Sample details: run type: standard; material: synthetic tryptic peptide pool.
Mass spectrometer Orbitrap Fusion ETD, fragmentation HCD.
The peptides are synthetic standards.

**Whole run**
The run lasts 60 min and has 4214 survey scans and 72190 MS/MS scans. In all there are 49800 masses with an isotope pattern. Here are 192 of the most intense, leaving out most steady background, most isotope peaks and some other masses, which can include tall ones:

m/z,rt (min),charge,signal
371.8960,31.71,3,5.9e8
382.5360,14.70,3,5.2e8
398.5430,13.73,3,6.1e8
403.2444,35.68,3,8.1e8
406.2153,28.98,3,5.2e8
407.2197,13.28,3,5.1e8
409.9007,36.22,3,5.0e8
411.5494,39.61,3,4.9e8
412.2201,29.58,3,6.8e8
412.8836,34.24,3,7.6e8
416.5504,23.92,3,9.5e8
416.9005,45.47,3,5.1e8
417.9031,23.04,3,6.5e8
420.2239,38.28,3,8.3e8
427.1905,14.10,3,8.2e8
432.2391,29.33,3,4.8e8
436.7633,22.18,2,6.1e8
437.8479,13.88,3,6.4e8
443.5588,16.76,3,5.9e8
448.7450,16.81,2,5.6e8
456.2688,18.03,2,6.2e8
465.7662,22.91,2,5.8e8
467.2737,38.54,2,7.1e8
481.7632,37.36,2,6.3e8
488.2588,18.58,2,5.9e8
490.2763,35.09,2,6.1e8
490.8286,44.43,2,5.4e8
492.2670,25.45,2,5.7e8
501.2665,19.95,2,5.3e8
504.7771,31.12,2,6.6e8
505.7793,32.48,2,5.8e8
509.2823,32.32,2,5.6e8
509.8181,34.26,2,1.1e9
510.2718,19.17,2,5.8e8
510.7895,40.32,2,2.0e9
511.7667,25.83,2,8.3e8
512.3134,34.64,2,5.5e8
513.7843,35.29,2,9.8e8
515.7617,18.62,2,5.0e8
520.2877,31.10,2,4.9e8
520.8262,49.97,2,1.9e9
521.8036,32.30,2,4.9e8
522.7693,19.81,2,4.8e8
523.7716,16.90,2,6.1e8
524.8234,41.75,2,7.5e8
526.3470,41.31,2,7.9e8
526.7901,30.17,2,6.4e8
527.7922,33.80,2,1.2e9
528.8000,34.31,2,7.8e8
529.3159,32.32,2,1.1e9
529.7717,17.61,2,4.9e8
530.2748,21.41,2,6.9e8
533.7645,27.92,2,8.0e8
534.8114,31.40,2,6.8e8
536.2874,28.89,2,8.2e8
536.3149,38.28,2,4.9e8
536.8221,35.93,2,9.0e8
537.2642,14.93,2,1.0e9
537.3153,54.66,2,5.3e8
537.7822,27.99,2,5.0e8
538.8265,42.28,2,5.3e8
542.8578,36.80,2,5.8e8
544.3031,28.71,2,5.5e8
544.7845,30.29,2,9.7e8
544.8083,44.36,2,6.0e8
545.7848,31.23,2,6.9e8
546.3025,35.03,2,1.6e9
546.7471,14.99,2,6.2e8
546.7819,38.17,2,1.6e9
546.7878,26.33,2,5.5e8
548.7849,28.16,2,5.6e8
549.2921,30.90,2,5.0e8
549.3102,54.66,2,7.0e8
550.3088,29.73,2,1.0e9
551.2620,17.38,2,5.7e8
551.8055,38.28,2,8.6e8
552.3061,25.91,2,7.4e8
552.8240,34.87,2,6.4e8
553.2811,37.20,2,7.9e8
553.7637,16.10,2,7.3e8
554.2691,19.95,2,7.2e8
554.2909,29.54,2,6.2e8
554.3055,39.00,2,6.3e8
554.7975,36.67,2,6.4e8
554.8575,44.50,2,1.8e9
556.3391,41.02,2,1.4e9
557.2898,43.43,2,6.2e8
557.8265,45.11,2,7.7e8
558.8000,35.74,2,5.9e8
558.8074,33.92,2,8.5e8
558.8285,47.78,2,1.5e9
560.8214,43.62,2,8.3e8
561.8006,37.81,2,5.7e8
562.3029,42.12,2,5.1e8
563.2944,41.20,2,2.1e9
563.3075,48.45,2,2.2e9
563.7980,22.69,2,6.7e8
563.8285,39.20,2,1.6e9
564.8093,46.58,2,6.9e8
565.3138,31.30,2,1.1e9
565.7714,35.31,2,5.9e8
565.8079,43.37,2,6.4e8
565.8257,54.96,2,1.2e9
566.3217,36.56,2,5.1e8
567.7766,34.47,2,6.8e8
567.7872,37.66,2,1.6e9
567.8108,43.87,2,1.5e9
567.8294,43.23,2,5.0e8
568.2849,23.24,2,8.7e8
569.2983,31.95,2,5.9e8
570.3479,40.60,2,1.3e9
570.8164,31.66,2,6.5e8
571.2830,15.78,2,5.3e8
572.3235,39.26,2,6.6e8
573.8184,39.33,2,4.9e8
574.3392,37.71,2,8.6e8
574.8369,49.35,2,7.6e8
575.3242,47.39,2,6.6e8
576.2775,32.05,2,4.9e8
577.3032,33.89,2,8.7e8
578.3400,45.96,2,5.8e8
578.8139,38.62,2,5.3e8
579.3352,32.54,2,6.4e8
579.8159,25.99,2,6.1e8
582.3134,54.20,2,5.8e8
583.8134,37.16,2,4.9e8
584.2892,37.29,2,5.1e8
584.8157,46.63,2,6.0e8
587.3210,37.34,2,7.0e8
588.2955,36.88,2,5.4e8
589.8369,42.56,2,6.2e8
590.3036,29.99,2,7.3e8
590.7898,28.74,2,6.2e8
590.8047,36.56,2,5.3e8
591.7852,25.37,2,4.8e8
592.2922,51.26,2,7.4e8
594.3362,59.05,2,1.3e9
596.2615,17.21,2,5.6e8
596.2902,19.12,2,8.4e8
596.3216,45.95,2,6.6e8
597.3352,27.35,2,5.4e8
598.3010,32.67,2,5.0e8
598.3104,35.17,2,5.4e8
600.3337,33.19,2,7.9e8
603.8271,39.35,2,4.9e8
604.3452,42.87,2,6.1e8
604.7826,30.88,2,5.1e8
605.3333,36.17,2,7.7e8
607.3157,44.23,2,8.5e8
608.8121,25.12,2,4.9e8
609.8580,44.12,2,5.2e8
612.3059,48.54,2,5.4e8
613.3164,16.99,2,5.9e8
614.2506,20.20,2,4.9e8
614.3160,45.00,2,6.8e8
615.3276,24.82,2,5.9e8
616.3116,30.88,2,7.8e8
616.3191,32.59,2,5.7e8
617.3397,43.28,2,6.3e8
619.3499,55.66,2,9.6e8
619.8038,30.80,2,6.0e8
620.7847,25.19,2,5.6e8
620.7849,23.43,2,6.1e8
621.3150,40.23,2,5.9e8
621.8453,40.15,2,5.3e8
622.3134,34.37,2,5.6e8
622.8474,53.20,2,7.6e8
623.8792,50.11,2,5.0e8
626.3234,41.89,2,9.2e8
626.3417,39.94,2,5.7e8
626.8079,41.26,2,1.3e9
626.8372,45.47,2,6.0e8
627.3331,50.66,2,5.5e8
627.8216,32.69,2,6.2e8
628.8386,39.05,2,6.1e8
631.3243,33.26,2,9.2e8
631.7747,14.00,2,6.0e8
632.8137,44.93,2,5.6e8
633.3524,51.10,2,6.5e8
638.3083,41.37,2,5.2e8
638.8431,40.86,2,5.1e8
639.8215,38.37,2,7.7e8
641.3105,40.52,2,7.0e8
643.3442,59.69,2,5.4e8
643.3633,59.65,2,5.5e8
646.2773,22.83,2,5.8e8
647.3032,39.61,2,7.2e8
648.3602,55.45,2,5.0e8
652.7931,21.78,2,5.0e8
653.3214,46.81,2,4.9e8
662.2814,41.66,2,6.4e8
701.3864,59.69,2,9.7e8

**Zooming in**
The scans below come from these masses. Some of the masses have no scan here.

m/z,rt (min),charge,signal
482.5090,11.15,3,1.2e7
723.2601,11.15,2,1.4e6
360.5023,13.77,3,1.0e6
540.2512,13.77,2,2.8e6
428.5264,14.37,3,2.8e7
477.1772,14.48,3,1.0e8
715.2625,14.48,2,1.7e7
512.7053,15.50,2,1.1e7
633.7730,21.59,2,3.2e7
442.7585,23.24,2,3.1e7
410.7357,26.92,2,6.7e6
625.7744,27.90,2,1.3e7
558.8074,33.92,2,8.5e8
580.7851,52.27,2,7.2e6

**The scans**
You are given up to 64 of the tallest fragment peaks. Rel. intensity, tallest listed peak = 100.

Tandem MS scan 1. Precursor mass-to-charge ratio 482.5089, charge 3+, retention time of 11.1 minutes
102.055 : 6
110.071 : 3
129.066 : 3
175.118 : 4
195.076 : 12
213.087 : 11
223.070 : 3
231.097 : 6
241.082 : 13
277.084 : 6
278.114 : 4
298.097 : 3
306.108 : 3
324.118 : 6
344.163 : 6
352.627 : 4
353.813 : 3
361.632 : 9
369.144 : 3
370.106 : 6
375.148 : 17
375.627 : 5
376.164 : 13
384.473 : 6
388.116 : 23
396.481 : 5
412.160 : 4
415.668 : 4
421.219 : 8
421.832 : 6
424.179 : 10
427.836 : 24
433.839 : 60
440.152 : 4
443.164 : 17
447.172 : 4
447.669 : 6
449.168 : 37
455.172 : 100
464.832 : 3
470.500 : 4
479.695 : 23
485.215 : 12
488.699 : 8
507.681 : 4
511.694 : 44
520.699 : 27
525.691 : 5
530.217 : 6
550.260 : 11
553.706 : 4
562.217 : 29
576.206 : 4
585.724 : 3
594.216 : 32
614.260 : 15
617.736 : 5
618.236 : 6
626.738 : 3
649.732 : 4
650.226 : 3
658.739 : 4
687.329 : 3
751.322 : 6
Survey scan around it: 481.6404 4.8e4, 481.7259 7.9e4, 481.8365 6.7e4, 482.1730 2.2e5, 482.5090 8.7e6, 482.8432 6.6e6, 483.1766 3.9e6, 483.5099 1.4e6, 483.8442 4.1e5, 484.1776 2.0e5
Best candidate: EEM[+15.9949]EC[+57.0215]HEYM[+15.9949]R, probability 0.99
Matched peaks: 175.118 y1 | 485.215 y3 | 614.260 y4 | 751.322 y5 | 376.164 y5 2+ | 520.699 y7 2+ | 594.216 y8 2+ | 396.481 y8 3+ | 658.739 y9 2+ | 421.219 y3-CH4SO | 550.260 y4-CH4SO | 687.329 y5-CH4SO | 344.163 y5-CH4SO 2+ | 447.172 y6-H2O 2+ | 447.669 y6-NH3 2+ | 488.699 y7-CH4SO 2+ | 511.694 y7-H2O 2+ | 562.217 y8-CH4SO 2+ | 626.738 y9-CH4SO 2+ | 649.732 y9-H2O 2+ | 650.226 y9-NH3 2+ | 241.082 b2-H2O | 388.116 b3-H2O | 102.055 a1 | 231.097 a2 | 440.152 internal-EYM[+15.9949] | 110.071 Imm-H

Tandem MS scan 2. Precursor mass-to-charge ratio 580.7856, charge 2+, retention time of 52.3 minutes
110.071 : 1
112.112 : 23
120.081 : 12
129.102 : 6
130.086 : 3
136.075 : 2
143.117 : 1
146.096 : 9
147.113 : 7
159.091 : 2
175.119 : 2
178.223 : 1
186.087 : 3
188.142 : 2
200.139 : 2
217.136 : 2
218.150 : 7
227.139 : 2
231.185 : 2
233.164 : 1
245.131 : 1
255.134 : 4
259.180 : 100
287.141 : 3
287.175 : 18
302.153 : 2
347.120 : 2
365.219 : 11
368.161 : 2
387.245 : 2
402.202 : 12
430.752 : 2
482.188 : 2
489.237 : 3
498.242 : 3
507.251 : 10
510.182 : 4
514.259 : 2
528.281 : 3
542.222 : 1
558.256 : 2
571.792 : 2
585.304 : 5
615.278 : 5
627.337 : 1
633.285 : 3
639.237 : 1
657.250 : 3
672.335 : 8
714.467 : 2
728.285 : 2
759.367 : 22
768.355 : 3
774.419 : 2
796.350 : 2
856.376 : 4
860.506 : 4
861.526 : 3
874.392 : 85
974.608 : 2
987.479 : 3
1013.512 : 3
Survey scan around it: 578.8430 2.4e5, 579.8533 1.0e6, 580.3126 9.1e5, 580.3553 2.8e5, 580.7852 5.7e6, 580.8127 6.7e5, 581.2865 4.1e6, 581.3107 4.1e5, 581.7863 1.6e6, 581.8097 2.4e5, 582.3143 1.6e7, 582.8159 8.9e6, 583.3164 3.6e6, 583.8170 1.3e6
Best candidate: [+26.0157]-FLDSSGYFAK, probability 0.75
Matched peaks: 147.113 y1 | 218.150 y2 | 365.219 y3 | 528.281 y4 | 585.304 y5 | 672.335 y6 | 759.367 y7 | 874.392 y8 | 987.479 y9 | 287.175 b2 | 402.202 b3 | 489.237 b4 | 633.285 b6 | 796.350 b7 | 129.102 y1-H2O | 130.086 y1-NH3 | 200.139 y2-H2O | 856.376 y8-H2O | 558.256 b5-H2O | 615.278 b6-H2O | 146.096 a1 | 259.180 a2 | 768.355 a7 | 347.120 internal-DSSG | 368.161 internal-GYF | 120.081 Imm-F | 136.075 Imm-Y

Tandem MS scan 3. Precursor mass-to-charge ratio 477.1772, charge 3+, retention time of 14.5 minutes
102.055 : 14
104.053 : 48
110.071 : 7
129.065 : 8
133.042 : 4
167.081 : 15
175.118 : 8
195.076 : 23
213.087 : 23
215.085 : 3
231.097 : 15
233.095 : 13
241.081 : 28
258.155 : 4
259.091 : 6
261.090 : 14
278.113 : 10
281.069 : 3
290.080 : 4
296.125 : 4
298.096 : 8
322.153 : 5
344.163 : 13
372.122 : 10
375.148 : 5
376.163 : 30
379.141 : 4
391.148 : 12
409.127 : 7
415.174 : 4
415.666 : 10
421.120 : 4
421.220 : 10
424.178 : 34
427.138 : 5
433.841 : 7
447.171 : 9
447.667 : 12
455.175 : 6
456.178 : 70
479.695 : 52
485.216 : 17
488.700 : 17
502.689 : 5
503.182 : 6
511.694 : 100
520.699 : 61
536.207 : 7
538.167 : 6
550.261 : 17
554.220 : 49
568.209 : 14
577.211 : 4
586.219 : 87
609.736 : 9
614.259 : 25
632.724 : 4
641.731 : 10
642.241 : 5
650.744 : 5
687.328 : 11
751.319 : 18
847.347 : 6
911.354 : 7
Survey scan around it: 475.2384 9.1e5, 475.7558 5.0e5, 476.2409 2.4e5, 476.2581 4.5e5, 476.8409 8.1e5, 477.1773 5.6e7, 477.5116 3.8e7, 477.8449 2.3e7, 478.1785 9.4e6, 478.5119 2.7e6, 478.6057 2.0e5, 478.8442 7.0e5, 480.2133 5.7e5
Relative to scan 1, this peptide measures about 16.00 Da lighter. Shared peaks include that scan's y1, y3, y4, y5, y5 2+ and y7 2+. Moved by the same mass, divided by the ion's charge: scan 1's y8 2+ to 586.219, y8 3+ to 391.148, y9 2+ to 650.744.
Best candidate: EEMEC[+57.0215]HEYM[+15.9949]R, probability 0.99
Matched peaks: 175.118 y1 | 322.153 y2 | 485.216 y3 | 614.259 y4 | 751.319 y5 | 376.163 y5 2+ | 911.354 y6 | 456.178 y6 2+ | 520.699 y7 2+ | 586.219 y8 2+ | 391.148 y8 3+ | 650.744 y9 2+ | 259.091 b2 | 258.155 y2-CH4SO | 421.220 y3-CH4SO | 550.261 y4-CH4SO | 687.328 y5-CH4SO | 344.163 y5-CH4SO 2+ | 847.347 y6-CH4SO | 424.178 y6-CH4SO 2+ | 447.171 y6-H2O 2+ | 447.667 y6-NH3 2+ | 488.700 y7-CH4SO 2+ | 511.694 y7-H2O 2+ | 554.220 y8-CH4SO 2+ | 577.211 y8-H2O 2+ | 641.731 y9-H2O 2+ | 241.081 b2-H2O | 372.122 b3-H2O | 102.055 a1 | 231.097 a2 | 233.095 internal-EM-CO | 261.090 internal-EM | 290.080 internal-EC[+57.0215] | 298.096 internal-C[+57.0215]H | 409.127 internal-EC[+57.0215]H-H2O | 421.120 internal-MEC[+57.0215] | 427.138 internal-EC[+57.0215]H | 104.053 Imm-M | 110.071 Imm-H | 133.042 Imm-C(cam) | 642.241 y9-H2O 2+ iso1

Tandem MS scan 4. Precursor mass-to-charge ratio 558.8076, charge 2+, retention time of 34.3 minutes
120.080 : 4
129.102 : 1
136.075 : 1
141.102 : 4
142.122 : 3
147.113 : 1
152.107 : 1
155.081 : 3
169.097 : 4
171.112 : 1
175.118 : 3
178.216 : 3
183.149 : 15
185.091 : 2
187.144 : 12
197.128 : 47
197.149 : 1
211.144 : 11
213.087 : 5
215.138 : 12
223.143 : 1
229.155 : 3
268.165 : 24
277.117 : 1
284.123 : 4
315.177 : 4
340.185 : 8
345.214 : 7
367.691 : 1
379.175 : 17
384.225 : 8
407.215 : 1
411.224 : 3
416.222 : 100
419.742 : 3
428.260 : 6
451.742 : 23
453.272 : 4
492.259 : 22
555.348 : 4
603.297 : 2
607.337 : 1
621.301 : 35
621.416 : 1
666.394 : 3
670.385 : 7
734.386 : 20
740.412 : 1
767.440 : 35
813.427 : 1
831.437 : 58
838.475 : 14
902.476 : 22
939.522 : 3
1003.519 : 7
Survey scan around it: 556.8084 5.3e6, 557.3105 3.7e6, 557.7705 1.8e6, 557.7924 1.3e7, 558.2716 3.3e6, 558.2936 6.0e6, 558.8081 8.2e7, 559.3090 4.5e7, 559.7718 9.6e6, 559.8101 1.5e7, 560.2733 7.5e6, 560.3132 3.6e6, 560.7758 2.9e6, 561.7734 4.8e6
Best candidate: LTAPLEIGM[+15.9949]R, probability 0.99
Matched peaks: 175.118 y1 | 379.175 y3 | 492.259 y4 | 621.301 y5 | 734.386 y6 | 831.437 y7 | 416.222 y7 2+ | 902.476 y8 | 451.742 y8 2+ | 1003.519 y9 | 215.138 b2 | 315.177 y3-CH4SO | 428.260 y4-CH4SO | 603.297 y5-H2O | 670.385 y6-CH4SO | 767.440 y7-CH4SO | 813.427 y7-H2O | 384.225 y7-CH4SO 2+ | 407.215 y7-H2O 2+ | 838.475 y8-CH4SO | 419.742 y8-CH4SO 2+ | 939.522 y9-CH4SO | 197.128 b2-H2O | 268.165 b3-H2O | 187.144 a2 | 141.102 internal-AP-CO | 169.097 internal-AP | 171.112 internal-IG | 183.149 internal-PL-CO | 211.144 internal-PL | 340.185 internal-PLE | 411.224 internal-APLE | 453.272 internal-PLEI

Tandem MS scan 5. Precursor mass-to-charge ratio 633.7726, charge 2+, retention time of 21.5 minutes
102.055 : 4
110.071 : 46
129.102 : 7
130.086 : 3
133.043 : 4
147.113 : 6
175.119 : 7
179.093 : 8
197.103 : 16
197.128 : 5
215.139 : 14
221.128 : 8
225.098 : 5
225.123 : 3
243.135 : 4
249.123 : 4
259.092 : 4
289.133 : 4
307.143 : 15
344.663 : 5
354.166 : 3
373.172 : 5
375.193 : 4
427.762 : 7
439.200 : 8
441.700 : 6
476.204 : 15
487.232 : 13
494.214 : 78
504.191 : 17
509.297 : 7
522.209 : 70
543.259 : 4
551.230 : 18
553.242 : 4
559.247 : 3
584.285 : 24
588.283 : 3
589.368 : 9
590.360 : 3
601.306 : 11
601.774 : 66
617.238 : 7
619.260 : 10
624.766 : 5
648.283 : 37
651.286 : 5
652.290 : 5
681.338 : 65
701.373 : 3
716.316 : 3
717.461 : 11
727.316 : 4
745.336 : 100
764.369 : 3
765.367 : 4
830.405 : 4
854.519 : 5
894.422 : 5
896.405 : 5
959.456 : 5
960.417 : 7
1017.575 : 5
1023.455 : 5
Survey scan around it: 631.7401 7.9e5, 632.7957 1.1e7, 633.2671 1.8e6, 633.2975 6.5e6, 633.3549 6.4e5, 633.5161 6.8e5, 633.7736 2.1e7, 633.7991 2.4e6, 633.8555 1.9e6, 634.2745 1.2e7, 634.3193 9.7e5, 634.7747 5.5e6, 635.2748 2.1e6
Best candidate: [-17.0265]-QWSHPPPM[+15.9949]C[+57.0215]K, probability 0.99
Matched peaks: 147.113 y1 | 307.143 y2 | 551.230 y4 | 648.283 y5 | 745.336 y6 | 373.172 y6 2+ | 441.700 y7 2+ | 522.209 b4 | 619.260 b5 | 716.316 b6 | 129.102 y1-H2O | 130.086 y1-NH3 | 289.133 y2-H2O | 487.232 y4-CH4SO | 584.285 y5-CH4SO | 681.338 y6-CH4SO | 896.405 b8-CH4SO | 494.214 a4 | 601.774 p-CH4SO 2+ | 624.766 p-H2O 2+ | 197.103 internal-SH-CO | 225.098 internal-SH | 439.200 internal-PPPM[+15.9949] | 110.071 Imm-H | 133.043 Imm-C(cam)

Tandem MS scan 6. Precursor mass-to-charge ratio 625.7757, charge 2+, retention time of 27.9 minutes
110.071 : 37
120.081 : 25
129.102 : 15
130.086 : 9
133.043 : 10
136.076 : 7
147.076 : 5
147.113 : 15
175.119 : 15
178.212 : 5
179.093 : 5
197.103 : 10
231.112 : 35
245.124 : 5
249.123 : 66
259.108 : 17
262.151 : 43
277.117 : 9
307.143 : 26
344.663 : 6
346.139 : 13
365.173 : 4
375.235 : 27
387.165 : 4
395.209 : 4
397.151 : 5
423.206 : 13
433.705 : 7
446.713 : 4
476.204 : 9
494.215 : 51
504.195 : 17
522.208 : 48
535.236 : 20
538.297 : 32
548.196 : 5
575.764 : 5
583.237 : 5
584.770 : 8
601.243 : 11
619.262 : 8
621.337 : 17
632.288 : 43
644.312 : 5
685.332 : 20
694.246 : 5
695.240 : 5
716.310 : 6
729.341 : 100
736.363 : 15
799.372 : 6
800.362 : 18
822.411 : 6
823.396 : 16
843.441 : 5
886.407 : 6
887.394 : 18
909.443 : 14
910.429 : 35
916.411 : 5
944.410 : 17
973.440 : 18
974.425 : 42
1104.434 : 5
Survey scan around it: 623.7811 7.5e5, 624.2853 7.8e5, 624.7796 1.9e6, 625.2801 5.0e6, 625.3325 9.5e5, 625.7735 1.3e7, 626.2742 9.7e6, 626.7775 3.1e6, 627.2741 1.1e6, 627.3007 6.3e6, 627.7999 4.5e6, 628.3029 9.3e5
Against scan 5, this peptide measures about 15.99 Da lighter. Recurring here: scan 5's b4, b5, b6, y1 and y2. Moved by the same mass, divided by the ion's charge: that scan's y4 to 535.236, y5 to 632.288, y6 to 729.341, y6 2+ to 365.173, y7 2+ to 433.705.
Best candidate: [-17.0265]-QWSHPPPMC[+57.0215]K, probability 0.99
Matched peaks: 147.113 y1 | 307.143 y2 | 535.236 y4 | 632.288 y5 | 729.341 y6 | 365.173 y6 2+ | 433.705 y7 2+ | 522.208 b4 | 619.262 b5 | 716.310 b6 | 944.410 b8 | 1104.434 b9 | 129.102 y1-H2O | 130.086 y1-NH3 | 504.195 b4-H2O | 494.215 a4 | 916.411 a8 | 423.206 internal-PPPM | 583.237 internal-PPPMC[+57.0215] | 110.071 Imm-H | 133.043 Imm-C(cam)
Further peaks fit a co-eluting peptide: EFSSNM[+15.9949]YLSR, 2+, precursor 625.28. Ions: 175.119 y1 | 262.151 y2 | 277.117 b2 | 375.235 y3 | 538.297 y4 | 685.332 y5 | 799.372 y6 | 886.407 y7 | 973.440 y8

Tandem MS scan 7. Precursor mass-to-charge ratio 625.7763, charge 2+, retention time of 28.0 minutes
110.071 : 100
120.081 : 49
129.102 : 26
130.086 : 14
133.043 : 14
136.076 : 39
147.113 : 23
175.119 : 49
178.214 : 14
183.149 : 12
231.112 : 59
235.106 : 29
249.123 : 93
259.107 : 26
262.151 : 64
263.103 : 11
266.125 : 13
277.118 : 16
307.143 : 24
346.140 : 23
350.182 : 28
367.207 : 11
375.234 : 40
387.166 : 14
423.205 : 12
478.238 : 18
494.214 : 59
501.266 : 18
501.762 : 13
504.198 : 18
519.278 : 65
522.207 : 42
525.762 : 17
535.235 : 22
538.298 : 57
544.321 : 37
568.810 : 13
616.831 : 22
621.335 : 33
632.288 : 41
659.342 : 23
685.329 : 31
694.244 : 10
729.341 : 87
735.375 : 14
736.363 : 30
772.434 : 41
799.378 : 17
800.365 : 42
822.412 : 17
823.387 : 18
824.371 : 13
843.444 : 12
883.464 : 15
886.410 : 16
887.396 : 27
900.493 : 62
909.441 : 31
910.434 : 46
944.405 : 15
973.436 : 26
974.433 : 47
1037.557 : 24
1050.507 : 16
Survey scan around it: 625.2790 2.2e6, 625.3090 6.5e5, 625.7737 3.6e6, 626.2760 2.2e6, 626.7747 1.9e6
Same precursor as scan 6 and at about the same time. Recurring here: that scan's b4, b8, y1, y2, y4, y5 and y6.
Best candidate: [-17.0265]-QWSHPPPMC[+57.0215]K, probability 0.95
Matched peaks: 147.113 y1 | 307.143 y2 | 535.235 y4 | 632.288 y5 | 729.341 y6 | 522.207 b4 | 944.405 b8 | 129.102 y1-H2O | 130.086 y1-NH3 | 504.198 b4-H2O | 494.214 a4 | 110.071 Imm-H | 133.043 Imm-C(cam)
Further peaks fit a co-eluting peptide: EFSSNM[+15.9949]YLSR, 2+, precursor 625.28. Ions: 175.119 y1 | 262.151 y2 | 277.118 b2 | 375.234 y3 | 538.298 y4 | 685.329 y5 | 799.378 y6 | 886.410 y7 | 973.436 y8

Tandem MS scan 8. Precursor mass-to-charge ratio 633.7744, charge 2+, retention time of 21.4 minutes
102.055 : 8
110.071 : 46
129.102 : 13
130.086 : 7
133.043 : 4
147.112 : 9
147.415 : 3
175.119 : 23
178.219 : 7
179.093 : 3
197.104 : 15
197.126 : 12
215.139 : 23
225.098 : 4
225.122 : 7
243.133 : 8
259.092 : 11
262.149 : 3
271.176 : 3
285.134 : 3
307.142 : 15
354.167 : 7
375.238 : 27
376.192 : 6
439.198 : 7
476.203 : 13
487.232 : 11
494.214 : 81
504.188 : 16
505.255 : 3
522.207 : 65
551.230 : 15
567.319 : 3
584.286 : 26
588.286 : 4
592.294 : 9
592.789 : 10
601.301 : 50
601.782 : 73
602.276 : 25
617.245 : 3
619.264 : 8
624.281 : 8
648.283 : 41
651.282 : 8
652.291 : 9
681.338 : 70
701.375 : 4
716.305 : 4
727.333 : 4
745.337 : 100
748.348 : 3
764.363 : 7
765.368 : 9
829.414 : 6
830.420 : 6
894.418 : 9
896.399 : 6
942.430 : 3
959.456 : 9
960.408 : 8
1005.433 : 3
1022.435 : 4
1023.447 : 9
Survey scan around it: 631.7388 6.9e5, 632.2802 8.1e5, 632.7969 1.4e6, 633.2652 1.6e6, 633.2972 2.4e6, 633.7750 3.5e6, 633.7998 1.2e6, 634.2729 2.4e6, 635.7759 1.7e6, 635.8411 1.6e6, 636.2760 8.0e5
The same precursor as scan 5 and at about the same time. Recurring here: that scan's b4, b5, b6, y1, y2, y4, y5 and y6.
Best candidate: [-17.0265]-QWSHPPPM[+15.9949]C[+57.0215]K, probability 0.99
Matched peaks: 147.112 y1 | 307.142 y2 | 551.230 y4 | 648.283 y5 | 745.337 y6 | 522.207 b4 | 619.264 b5 | 716.305 b6 | 960.408 b8 | 129.102 y1-H2O | 130.086 y1-NH3 | 487.232 y4-CH4SO | 584.286 y5-CH4SO | 681.338 y6-CH4SO | 896.399 b8-CH4SO | 494.214 a4 | 439.198 internal-PPPM[+15.9949] | 110.071 Imm-H | 133.043 Imm-C(cam)

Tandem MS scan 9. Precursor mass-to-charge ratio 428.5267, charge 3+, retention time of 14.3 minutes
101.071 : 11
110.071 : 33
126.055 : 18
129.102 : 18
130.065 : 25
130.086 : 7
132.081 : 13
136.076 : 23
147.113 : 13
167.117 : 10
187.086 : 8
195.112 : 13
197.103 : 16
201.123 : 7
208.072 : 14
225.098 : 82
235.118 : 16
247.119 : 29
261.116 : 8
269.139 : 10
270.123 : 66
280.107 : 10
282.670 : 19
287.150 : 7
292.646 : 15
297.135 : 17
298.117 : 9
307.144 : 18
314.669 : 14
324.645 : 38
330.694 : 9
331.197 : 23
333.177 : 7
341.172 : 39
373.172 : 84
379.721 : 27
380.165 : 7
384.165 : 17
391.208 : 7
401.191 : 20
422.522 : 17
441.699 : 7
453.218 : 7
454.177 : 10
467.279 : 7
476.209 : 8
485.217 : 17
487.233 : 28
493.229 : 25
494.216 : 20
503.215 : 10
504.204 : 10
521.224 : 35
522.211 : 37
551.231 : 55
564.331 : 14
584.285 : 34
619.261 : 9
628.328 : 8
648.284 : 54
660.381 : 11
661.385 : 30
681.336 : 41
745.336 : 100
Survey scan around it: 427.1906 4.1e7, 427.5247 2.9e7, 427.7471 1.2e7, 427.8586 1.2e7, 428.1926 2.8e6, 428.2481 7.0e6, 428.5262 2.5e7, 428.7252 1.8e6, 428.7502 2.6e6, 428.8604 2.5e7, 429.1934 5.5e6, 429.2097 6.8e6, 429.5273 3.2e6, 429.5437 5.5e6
Against scan 8, the neutral mass is about 17.02 Da heavier. The peaks in common include scan 8's y1, y2, y4, y5 and y6.
Best candidate: QWSHPPPM[+15.9949]C[+57.0215]K, probability 0.99
Matched peaks: 147.113 y1 | 307.144 y2 | 454.177 y3 | 551.231 y4 | 648.284 y5 | 324.645 y5 2+ | 745.336 y6 | 373.172 y6 2+ | 441.699 y7 2+ | 485.217 y8 2+ | 270.123 b4 2+ | 129.102 y1-H2O | 130.086 y1-NH3 | 487.233 y4-CH4SO | 584.285 y5-CH4SO | 292.646 y5-CH4SO 2+ | 681.336 y6-CH4SO | 341.172 y6-CH4SO 2+ | 453.218 y8-CH4SO 2+ | 476.209 y8-H2O 2+ | 297.135 b2-H2O | 298.117 b2-NH3 | 384.165 b3-H2O | 521.224 b4-H2O | 522.211 b4-NH3 | 261.116 b4-H2O 2+ | 619.261 b5-NH3 | 101.071 a1 | 287.150 a2 | 422.522 p-H2O 3+ | 167.117 internal-PP-CO | 195.112 internal-PP | 197.103 internal-SH-CO | 225.098 internal-SH | 235.118 internal-HP | 110.071 Imm-H

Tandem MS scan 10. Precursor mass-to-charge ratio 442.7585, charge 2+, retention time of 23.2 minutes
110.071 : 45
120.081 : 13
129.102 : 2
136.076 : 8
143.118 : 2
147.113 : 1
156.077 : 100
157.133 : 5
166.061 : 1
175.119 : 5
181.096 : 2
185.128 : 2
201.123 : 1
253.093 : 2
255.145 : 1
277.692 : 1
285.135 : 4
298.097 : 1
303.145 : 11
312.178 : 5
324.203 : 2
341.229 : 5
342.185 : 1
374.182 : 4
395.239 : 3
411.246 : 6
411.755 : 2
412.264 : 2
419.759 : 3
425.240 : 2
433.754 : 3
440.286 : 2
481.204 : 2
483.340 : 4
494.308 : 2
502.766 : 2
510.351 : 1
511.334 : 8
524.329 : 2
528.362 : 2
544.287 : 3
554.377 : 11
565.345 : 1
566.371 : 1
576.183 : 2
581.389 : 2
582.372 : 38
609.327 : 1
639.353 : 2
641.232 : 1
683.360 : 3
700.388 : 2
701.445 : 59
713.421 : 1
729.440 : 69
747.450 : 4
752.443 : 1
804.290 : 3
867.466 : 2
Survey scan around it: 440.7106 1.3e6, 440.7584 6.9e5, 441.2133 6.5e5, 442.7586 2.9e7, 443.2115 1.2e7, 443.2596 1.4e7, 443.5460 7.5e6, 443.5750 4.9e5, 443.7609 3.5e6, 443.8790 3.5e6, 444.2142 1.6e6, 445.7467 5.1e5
Best candidate: ALRAVAFH, probability 0.99
Matched peaks: 156.077 y1 | 303.145 y2 | 374.182 y3 | 544.287 y5 | 700.388 y6 | 185.128 b2 | 341.229 b3 | 412.264 b4 | 511.334 b5 | 582.372 b6 | 729.440 b7 | 285.135 y2-H2O | 683.360 y6-NH3 | 342.185 y6-NH3 2+ | 324.203 b3-NH3 | 395.239 b4-NH3 | 494.308 b5-NH3 | 565.345 b6-NH3 | 157.133 a2 | 483.340 a5 | 554.377 a6 | 701.445 a7 | 433.754 p-H2O 2+ | 110.071 Imm-H | 120.081 Imm-F

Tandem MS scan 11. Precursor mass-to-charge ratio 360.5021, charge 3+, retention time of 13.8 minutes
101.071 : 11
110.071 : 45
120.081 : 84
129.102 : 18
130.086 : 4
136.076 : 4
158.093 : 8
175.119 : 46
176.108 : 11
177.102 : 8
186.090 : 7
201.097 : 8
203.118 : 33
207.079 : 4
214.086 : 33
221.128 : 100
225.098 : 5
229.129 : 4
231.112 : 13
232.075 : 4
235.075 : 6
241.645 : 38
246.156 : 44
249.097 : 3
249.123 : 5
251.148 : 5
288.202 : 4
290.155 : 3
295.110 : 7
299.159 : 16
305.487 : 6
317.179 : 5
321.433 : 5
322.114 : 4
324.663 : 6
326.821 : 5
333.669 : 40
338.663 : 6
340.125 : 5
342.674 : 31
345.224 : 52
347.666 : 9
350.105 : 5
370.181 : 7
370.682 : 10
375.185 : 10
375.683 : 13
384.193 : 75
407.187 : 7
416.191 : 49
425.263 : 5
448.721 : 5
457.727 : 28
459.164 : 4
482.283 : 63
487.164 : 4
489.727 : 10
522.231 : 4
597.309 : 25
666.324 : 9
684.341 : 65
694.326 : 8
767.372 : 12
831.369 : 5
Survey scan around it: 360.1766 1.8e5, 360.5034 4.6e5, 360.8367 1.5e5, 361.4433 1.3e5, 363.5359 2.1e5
Best candidate: TFM[+15.9949]SDHVAR, probability 0.99
Matched peaks: 175.119 y1 | 246.156 y2 | 345.224 y3 | 482.283 y4 | 241.645 y4 2+ | 597.309 y5 | 299.159 y5 2+ | 684.341 y6 | 342.674 y6 2+ | 831.369 y7 | 416.191 y7 2+ | 489.727 y8 2+ | 326.821 y8 3+ | 249.123 b2 | 158.093 y1-NH3 | 229.129 y2-NH3 | 290.155 y5-H2O 2+ | 333.669 y6-H2O 2+ | 767.372 y7-CH4SO | 384.193 y7-CH4SO 2+ | 407.187 y7-H2O 2+ | 457.727 y8-CH4SO 2+ | 231.112 b2-H2O | 221.128 a2 | 207.079 internal-M[+15.9949]S-CO | 235.075 internal-M[+15.9949]S | 295.110 internal-FM[+15.9949] | 322.114 internal-SDH-H2O | 340.125 internal-SDH | 350.105 internal-M[+15.9949]SD | 487.164 internal-M[+15.9949]SDH | 110.071 Imm-H | 120.081 Imm-F

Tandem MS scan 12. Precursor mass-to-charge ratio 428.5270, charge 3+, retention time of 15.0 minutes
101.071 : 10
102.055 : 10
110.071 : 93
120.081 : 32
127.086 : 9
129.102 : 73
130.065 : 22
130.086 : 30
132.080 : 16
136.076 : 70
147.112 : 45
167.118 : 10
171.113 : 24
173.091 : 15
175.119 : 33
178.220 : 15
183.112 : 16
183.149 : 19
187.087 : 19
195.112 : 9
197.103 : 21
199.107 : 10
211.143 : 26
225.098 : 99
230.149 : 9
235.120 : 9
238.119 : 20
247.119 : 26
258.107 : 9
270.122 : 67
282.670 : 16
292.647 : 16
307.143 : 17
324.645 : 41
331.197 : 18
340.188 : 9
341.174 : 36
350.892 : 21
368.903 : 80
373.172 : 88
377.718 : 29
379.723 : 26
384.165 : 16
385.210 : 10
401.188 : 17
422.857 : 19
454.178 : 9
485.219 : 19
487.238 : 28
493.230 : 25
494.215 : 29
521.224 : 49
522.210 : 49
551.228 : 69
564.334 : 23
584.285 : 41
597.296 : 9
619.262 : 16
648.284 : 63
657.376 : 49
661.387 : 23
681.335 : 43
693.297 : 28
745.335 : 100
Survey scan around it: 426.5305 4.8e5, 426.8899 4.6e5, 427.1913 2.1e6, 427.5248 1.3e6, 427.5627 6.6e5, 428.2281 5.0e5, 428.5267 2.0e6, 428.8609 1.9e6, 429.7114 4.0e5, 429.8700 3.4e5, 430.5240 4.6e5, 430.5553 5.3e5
Same precursor as scan 9. Shared peaks include that scan's y2, y3, y4, y5, y5 2+, y6, y6 2+ and y8 2+.
Best candidate: QWSHPPPM[+15.9949]C[+57.0215]K, probability 0.99
Matched peaks: 147.112 y1 | 307.143 y2 | 454.178 y3 | 551.228 y4 | 648.284 y5 | 324.645 y5 2+ | 745.335 y6 | 373.172 y6 2+ | 485.219 y8 2+ | 270.122 b4 2+ | 129.102 y1-H2O | 130.086 y1-NH3 | 487.238 y4-CH4SO | 584.285 y5-CH4SO | 292.647 y5-CH4SO 2+ | 681.335 y6-CH4SO | 341.174 y6-CH4SO 2+ | 384.165 b3-H2O | 521.224 b4-H2O | 522.210 b4-NH3 | 619.262 b5-NH3 | 101.071 a1 | 167.118 internal-PP-CO | 195.112 internal-PP | 197.103 internal-SH-CO | 225.098 internal-SH | 235.120 internal-HP | 110.071 Imm-H

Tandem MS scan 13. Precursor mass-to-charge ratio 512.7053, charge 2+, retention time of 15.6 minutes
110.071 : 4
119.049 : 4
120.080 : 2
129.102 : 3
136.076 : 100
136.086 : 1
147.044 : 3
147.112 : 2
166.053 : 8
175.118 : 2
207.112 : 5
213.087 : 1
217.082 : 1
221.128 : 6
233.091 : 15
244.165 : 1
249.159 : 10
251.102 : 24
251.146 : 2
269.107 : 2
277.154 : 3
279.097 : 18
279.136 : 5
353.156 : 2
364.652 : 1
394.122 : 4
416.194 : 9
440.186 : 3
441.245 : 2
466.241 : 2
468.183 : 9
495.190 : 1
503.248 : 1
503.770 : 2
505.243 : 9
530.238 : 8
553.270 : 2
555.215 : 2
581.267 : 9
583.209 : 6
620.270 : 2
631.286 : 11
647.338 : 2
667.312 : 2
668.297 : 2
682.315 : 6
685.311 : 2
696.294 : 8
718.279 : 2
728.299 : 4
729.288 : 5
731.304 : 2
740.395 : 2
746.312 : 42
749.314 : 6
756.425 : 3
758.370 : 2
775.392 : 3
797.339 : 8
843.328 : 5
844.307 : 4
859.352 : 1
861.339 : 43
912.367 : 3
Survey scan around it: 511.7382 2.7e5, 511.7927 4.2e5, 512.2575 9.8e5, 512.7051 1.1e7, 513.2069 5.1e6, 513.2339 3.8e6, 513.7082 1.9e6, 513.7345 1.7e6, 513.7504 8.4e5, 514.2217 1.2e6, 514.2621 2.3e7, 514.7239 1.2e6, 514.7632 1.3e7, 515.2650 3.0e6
Best candidate: YDDTNHIM[+15.9949], probability 0.99
Matched peaks: 166.053 y1 | 279.136 y2 | 416.194 y3 | 530.238 y4 | 631.286 y5 | 746.312 y6 | 861.339 y7 | 279.097 b2 | 394.122 b3 | 859.352 b7 | 466.241 y4-CH4SO | 682.315 y6-CH4SO | 728.299 y6-H2O | 729.288 y6-NH3 | 364.652 y6-H2O 2+ | 797.339 y7-CH4SO | 843.328 y7-H2O | 844.307 y7-NH3 | 251.102 a2 | 217.082 internal-DT | 251.146 internal-HI | 353.156 internal-TNH | 468.183 internal-DTNH | 110.071 Imm-H | 136.076 Imm-Y

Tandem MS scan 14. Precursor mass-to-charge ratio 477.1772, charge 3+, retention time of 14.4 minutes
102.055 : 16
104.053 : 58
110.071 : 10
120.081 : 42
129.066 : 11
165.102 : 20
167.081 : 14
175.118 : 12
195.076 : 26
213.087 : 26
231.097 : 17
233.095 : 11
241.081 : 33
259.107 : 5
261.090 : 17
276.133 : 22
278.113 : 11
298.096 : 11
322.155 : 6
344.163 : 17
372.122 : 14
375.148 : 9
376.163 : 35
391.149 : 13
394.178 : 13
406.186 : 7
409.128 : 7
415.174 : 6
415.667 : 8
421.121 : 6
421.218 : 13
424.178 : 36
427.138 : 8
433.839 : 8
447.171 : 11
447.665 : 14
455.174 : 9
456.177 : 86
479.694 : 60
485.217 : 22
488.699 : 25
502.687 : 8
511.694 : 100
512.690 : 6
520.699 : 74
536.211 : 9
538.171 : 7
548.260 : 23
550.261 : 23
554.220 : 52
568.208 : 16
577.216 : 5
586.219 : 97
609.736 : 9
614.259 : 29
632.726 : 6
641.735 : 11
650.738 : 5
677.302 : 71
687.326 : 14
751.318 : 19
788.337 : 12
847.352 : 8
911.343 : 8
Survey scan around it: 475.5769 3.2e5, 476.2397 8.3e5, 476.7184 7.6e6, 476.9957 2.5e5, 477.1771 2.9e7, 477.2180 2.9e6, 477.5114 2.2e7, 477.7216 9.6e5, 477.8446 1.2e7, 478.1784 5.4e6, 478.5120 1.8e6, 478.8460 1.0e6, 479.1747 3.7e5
Same precursor as scan 3 and at about the same time. Shared peaks include that scan's y5, y5 2+, y6, y6 2+, y7 2+, y8 2+, y8 3+ and y9 2+.
Best candidate: EEMEC[+57.0215]HEYM[+15.9949]R, probability 0.99
Matched peaks: 175.118 y1 | 322.155 y2 | 485.217 y3 | 614.259 y4 | 751.318 y5 | 376.163 y5 2+ | 911.343 y6 | 456.177 y6 2+ | 520.699 y7 2+ | 586.219 y8 2+ | 391.149 y8 3+ | 650.738 y9 2+ | 421.218 y3-CH4SO | 550.261 y4-CH4SO | 687.326 y5-CH4SO | 344.163 y5-CH4SO 2+ | 847.352 y6-CH4SO | 424.178 y6-CH4SO 2+ | 447.171 y6-H2O 2+ | 447.665 y6-NH3 2+ | 488.699 y7-CH4SO 2+ | 511.694 y7-H2O 2+ | 554.220 y8-CH4SO 2+ | 577.216 y8-H2O 2+ | 641.735 y9-H2O 2+ | 241.081 b2-H2O | 372.122 b3-H2O | 102.055 a1 | 231.097 a2 | 233.095 internal-EM-CO | 261.090 internal-EM | 298.096 internal-C[+57.0215]H | 409.128 internal-EC[+57.0215]H-H2O | 421.121 internal-MEC[+57.0215] | 427.138 internal-EC[+57.0215]H | 104.053 Imm-M | 110.071 Imm-H

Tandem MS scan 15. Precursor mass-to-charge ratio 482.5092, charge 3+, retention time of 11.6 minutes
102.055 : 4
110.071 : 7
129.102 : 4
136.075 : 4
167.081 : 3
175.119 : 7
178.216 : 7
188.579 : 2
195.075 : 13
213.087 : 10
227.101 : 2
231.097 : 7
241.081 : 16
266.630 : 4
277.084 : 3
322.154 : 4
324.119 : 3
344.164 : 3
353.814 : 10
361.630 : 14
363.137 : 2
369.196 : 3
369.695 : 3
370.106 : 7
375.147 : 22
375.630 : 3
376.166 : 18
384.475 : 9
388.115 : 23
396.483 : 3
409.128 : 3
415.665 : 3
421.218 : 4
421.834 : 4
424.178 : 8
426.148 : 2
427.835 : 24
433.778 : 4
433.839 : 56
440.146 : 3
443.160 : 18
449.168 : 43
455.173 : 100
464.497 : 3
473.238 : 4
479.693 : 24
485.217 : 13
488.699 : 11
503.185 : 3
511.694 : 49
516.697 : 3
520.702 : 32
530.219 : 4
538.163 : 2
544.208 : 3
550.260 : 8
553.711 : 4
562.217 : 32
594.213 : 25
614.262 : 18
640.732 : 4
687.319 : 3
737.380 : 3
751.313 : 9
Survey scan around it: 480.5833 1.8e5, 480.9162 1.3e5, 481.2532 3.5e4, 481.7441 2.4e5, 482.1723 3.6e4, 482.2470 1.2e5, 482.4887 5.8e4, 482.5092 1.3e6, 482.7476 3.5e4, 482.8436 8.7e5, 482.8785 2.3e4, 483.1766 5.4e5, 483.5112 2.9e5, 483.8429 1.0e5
Same precursor as scan 1 and at about the same time. The peaks in common include scan 1's y1, y3, y4, y5, y5 2+, y7 2+, y8 2+ and y8 3+.
Best candidate: EEM[+15.9949]EC[+57.0215]HEYM[+15.9949]R, probability 0.99
Matched peaks: 175.119 y1 | 322.154 y2 | 485.217 y3 | 614.262 y4 | 751.313 y5 | 376.166 y5 2+ | 520.702 y7 2+ | 594.213 y8 2+ | 396.483 y8 3+ | 421.218 y3-CH4SO | 550.260 y4-CH4SO | 687.319 y5-CH4SO | 344.164 y5-CH4SO 2+ | 488.699 y7-CH4SO 2+ | 511.694 y7-H2O 2+ | 562.217 y8-CH4SO 2+ | 241.081 b2-H2O | 388.115 b3-H2O | 102.055 a1 | 231.097 a2 | 440.146 internal-EYM[+15.9949] | 110.071 Imm-H | 136.075 Imm-Y

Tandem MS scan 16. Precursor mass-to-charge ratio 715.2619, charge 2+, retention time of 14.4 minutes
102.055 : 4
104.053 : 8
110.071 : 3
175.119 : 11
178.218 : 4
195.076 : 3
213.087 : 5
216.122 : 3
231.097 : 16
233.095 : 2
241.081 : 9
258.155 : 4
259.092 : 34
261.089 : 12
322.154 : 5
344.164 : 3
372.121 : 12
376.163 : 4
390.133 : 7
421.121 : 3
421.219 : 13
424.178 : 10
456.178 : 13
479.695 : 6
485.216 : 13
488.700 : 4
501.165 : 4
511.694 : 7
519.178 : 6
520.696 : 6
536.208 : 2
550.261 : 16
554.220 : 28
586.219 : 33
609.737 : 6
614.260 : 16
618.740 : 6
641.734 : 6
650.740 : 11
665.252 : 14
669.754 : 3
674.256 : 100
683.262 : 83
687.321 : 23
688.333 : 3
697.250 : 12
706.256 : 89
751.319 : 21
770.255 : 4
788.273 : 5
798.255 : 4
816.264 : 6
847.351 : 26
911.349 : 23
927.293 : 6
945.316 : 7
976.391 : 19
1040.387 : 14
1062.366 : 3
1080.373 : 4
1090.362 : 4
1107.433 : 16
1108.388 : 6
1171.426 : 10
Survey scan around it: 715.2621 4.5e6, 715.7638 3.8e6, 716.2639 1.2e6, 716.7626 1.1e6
The same neutral mass as scan 3, at another charge and at about the same time. The peaks in common include that scan's y4, y5, y5 2+, y6, y6 2+, y7 2+, y8 2+ and y9 2+.
Best candidate: EEMEC[+57.0215]HEYM[+15.9949]R, probability 0.99
Matched peaks: 175.119 y1 | 322.154 y2 | 485.216 y3 | 614.260 y4 | 751.319 y5 | 376.163 y5 2+ | 911.349 y6 | 456.178 y6 2+ | 1040.387 y7 | 520.696 y7 2+ | 1171.426 y8 | 586.219 y8 2+ | 650.740 y9 2+ | 259.092 b2 | 390.133 b3 | 519.178 b4 | 816.264 b6 | 258.155 y2-CH4SO | 421.219 y3-CH4SO | 550.261 y4-CH4SO | 687.321 y5-CH4SO | 344.164 y5-CH4SO 2+ | 847.351 y6-CH4SO | 424.178 y6-CH4SO 2+ | 976.391 y7-CH4SO | 488.700 y7-CH4SO 2+ | 511.694 y7-H2O 2+ | 1107.433 y8-CH4SO | 554.220 y8-CH4SO 2+ | 618.740 y9-CH4SO 2+ | 641.734 y9-H2O 2+ | 241.081 b2-H2O | 372.121 b3-H2O | 501.165 b4-H2O | 798.255 b6-H2O | 927.293 b7-H2O | 1090.362 b8-H2O | 102.055 a1 | 231.097 a2 | 788.273 a6 | 683.262 p-CH4SO 2+ | 706.256 p-H2O 2+ | 233.095 internal-EM-CO | 261.089 internal-EM | 421.121 internal-MEC[+57.0215] | 104.053 Imm-M | 110.071 Imm-H | 688.333 y5-CH4SO iso1

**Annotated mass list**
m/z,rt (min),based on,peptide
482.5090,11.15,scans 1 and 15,EEM[+15.9949]EC[+57.0215]HEYM[+15.9949]R
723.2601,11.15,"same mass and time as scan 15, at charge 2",EEM[+15.9949]EC[+57.0215]HEYM[+15.9949]R
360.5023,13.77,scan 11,TFM[+15.9949]SDHVAR
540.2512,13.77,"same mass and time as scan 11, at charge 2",TFM[+15.9949]SDHVAR
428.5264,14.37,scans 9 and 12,QWSHPPPM[+15.9949]C[+57.0215]K
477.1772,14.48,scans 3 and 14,EEMEC[+57.0215]HEYM[+15.9949]R
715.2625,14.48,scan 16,EEMEC[+57.0215]HEYM[+15.9949]R
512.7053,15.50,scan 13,YDDTNHIM[+15.9949]
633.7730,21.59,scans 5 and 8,[-17.0265]-QWSHPPPM[+15.9949]C[+57.0215]K
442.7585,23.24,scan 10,ALRAVAFH
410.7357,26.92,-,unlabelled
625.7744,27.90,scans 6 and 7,[-17.0265]-QWSHPPPMC[+57.0215]K
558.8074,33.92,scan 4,LTAPLEIGM[+15.9949]R
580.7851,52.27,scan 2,[+26.0157]-FLDSSGYFAK (uncertain)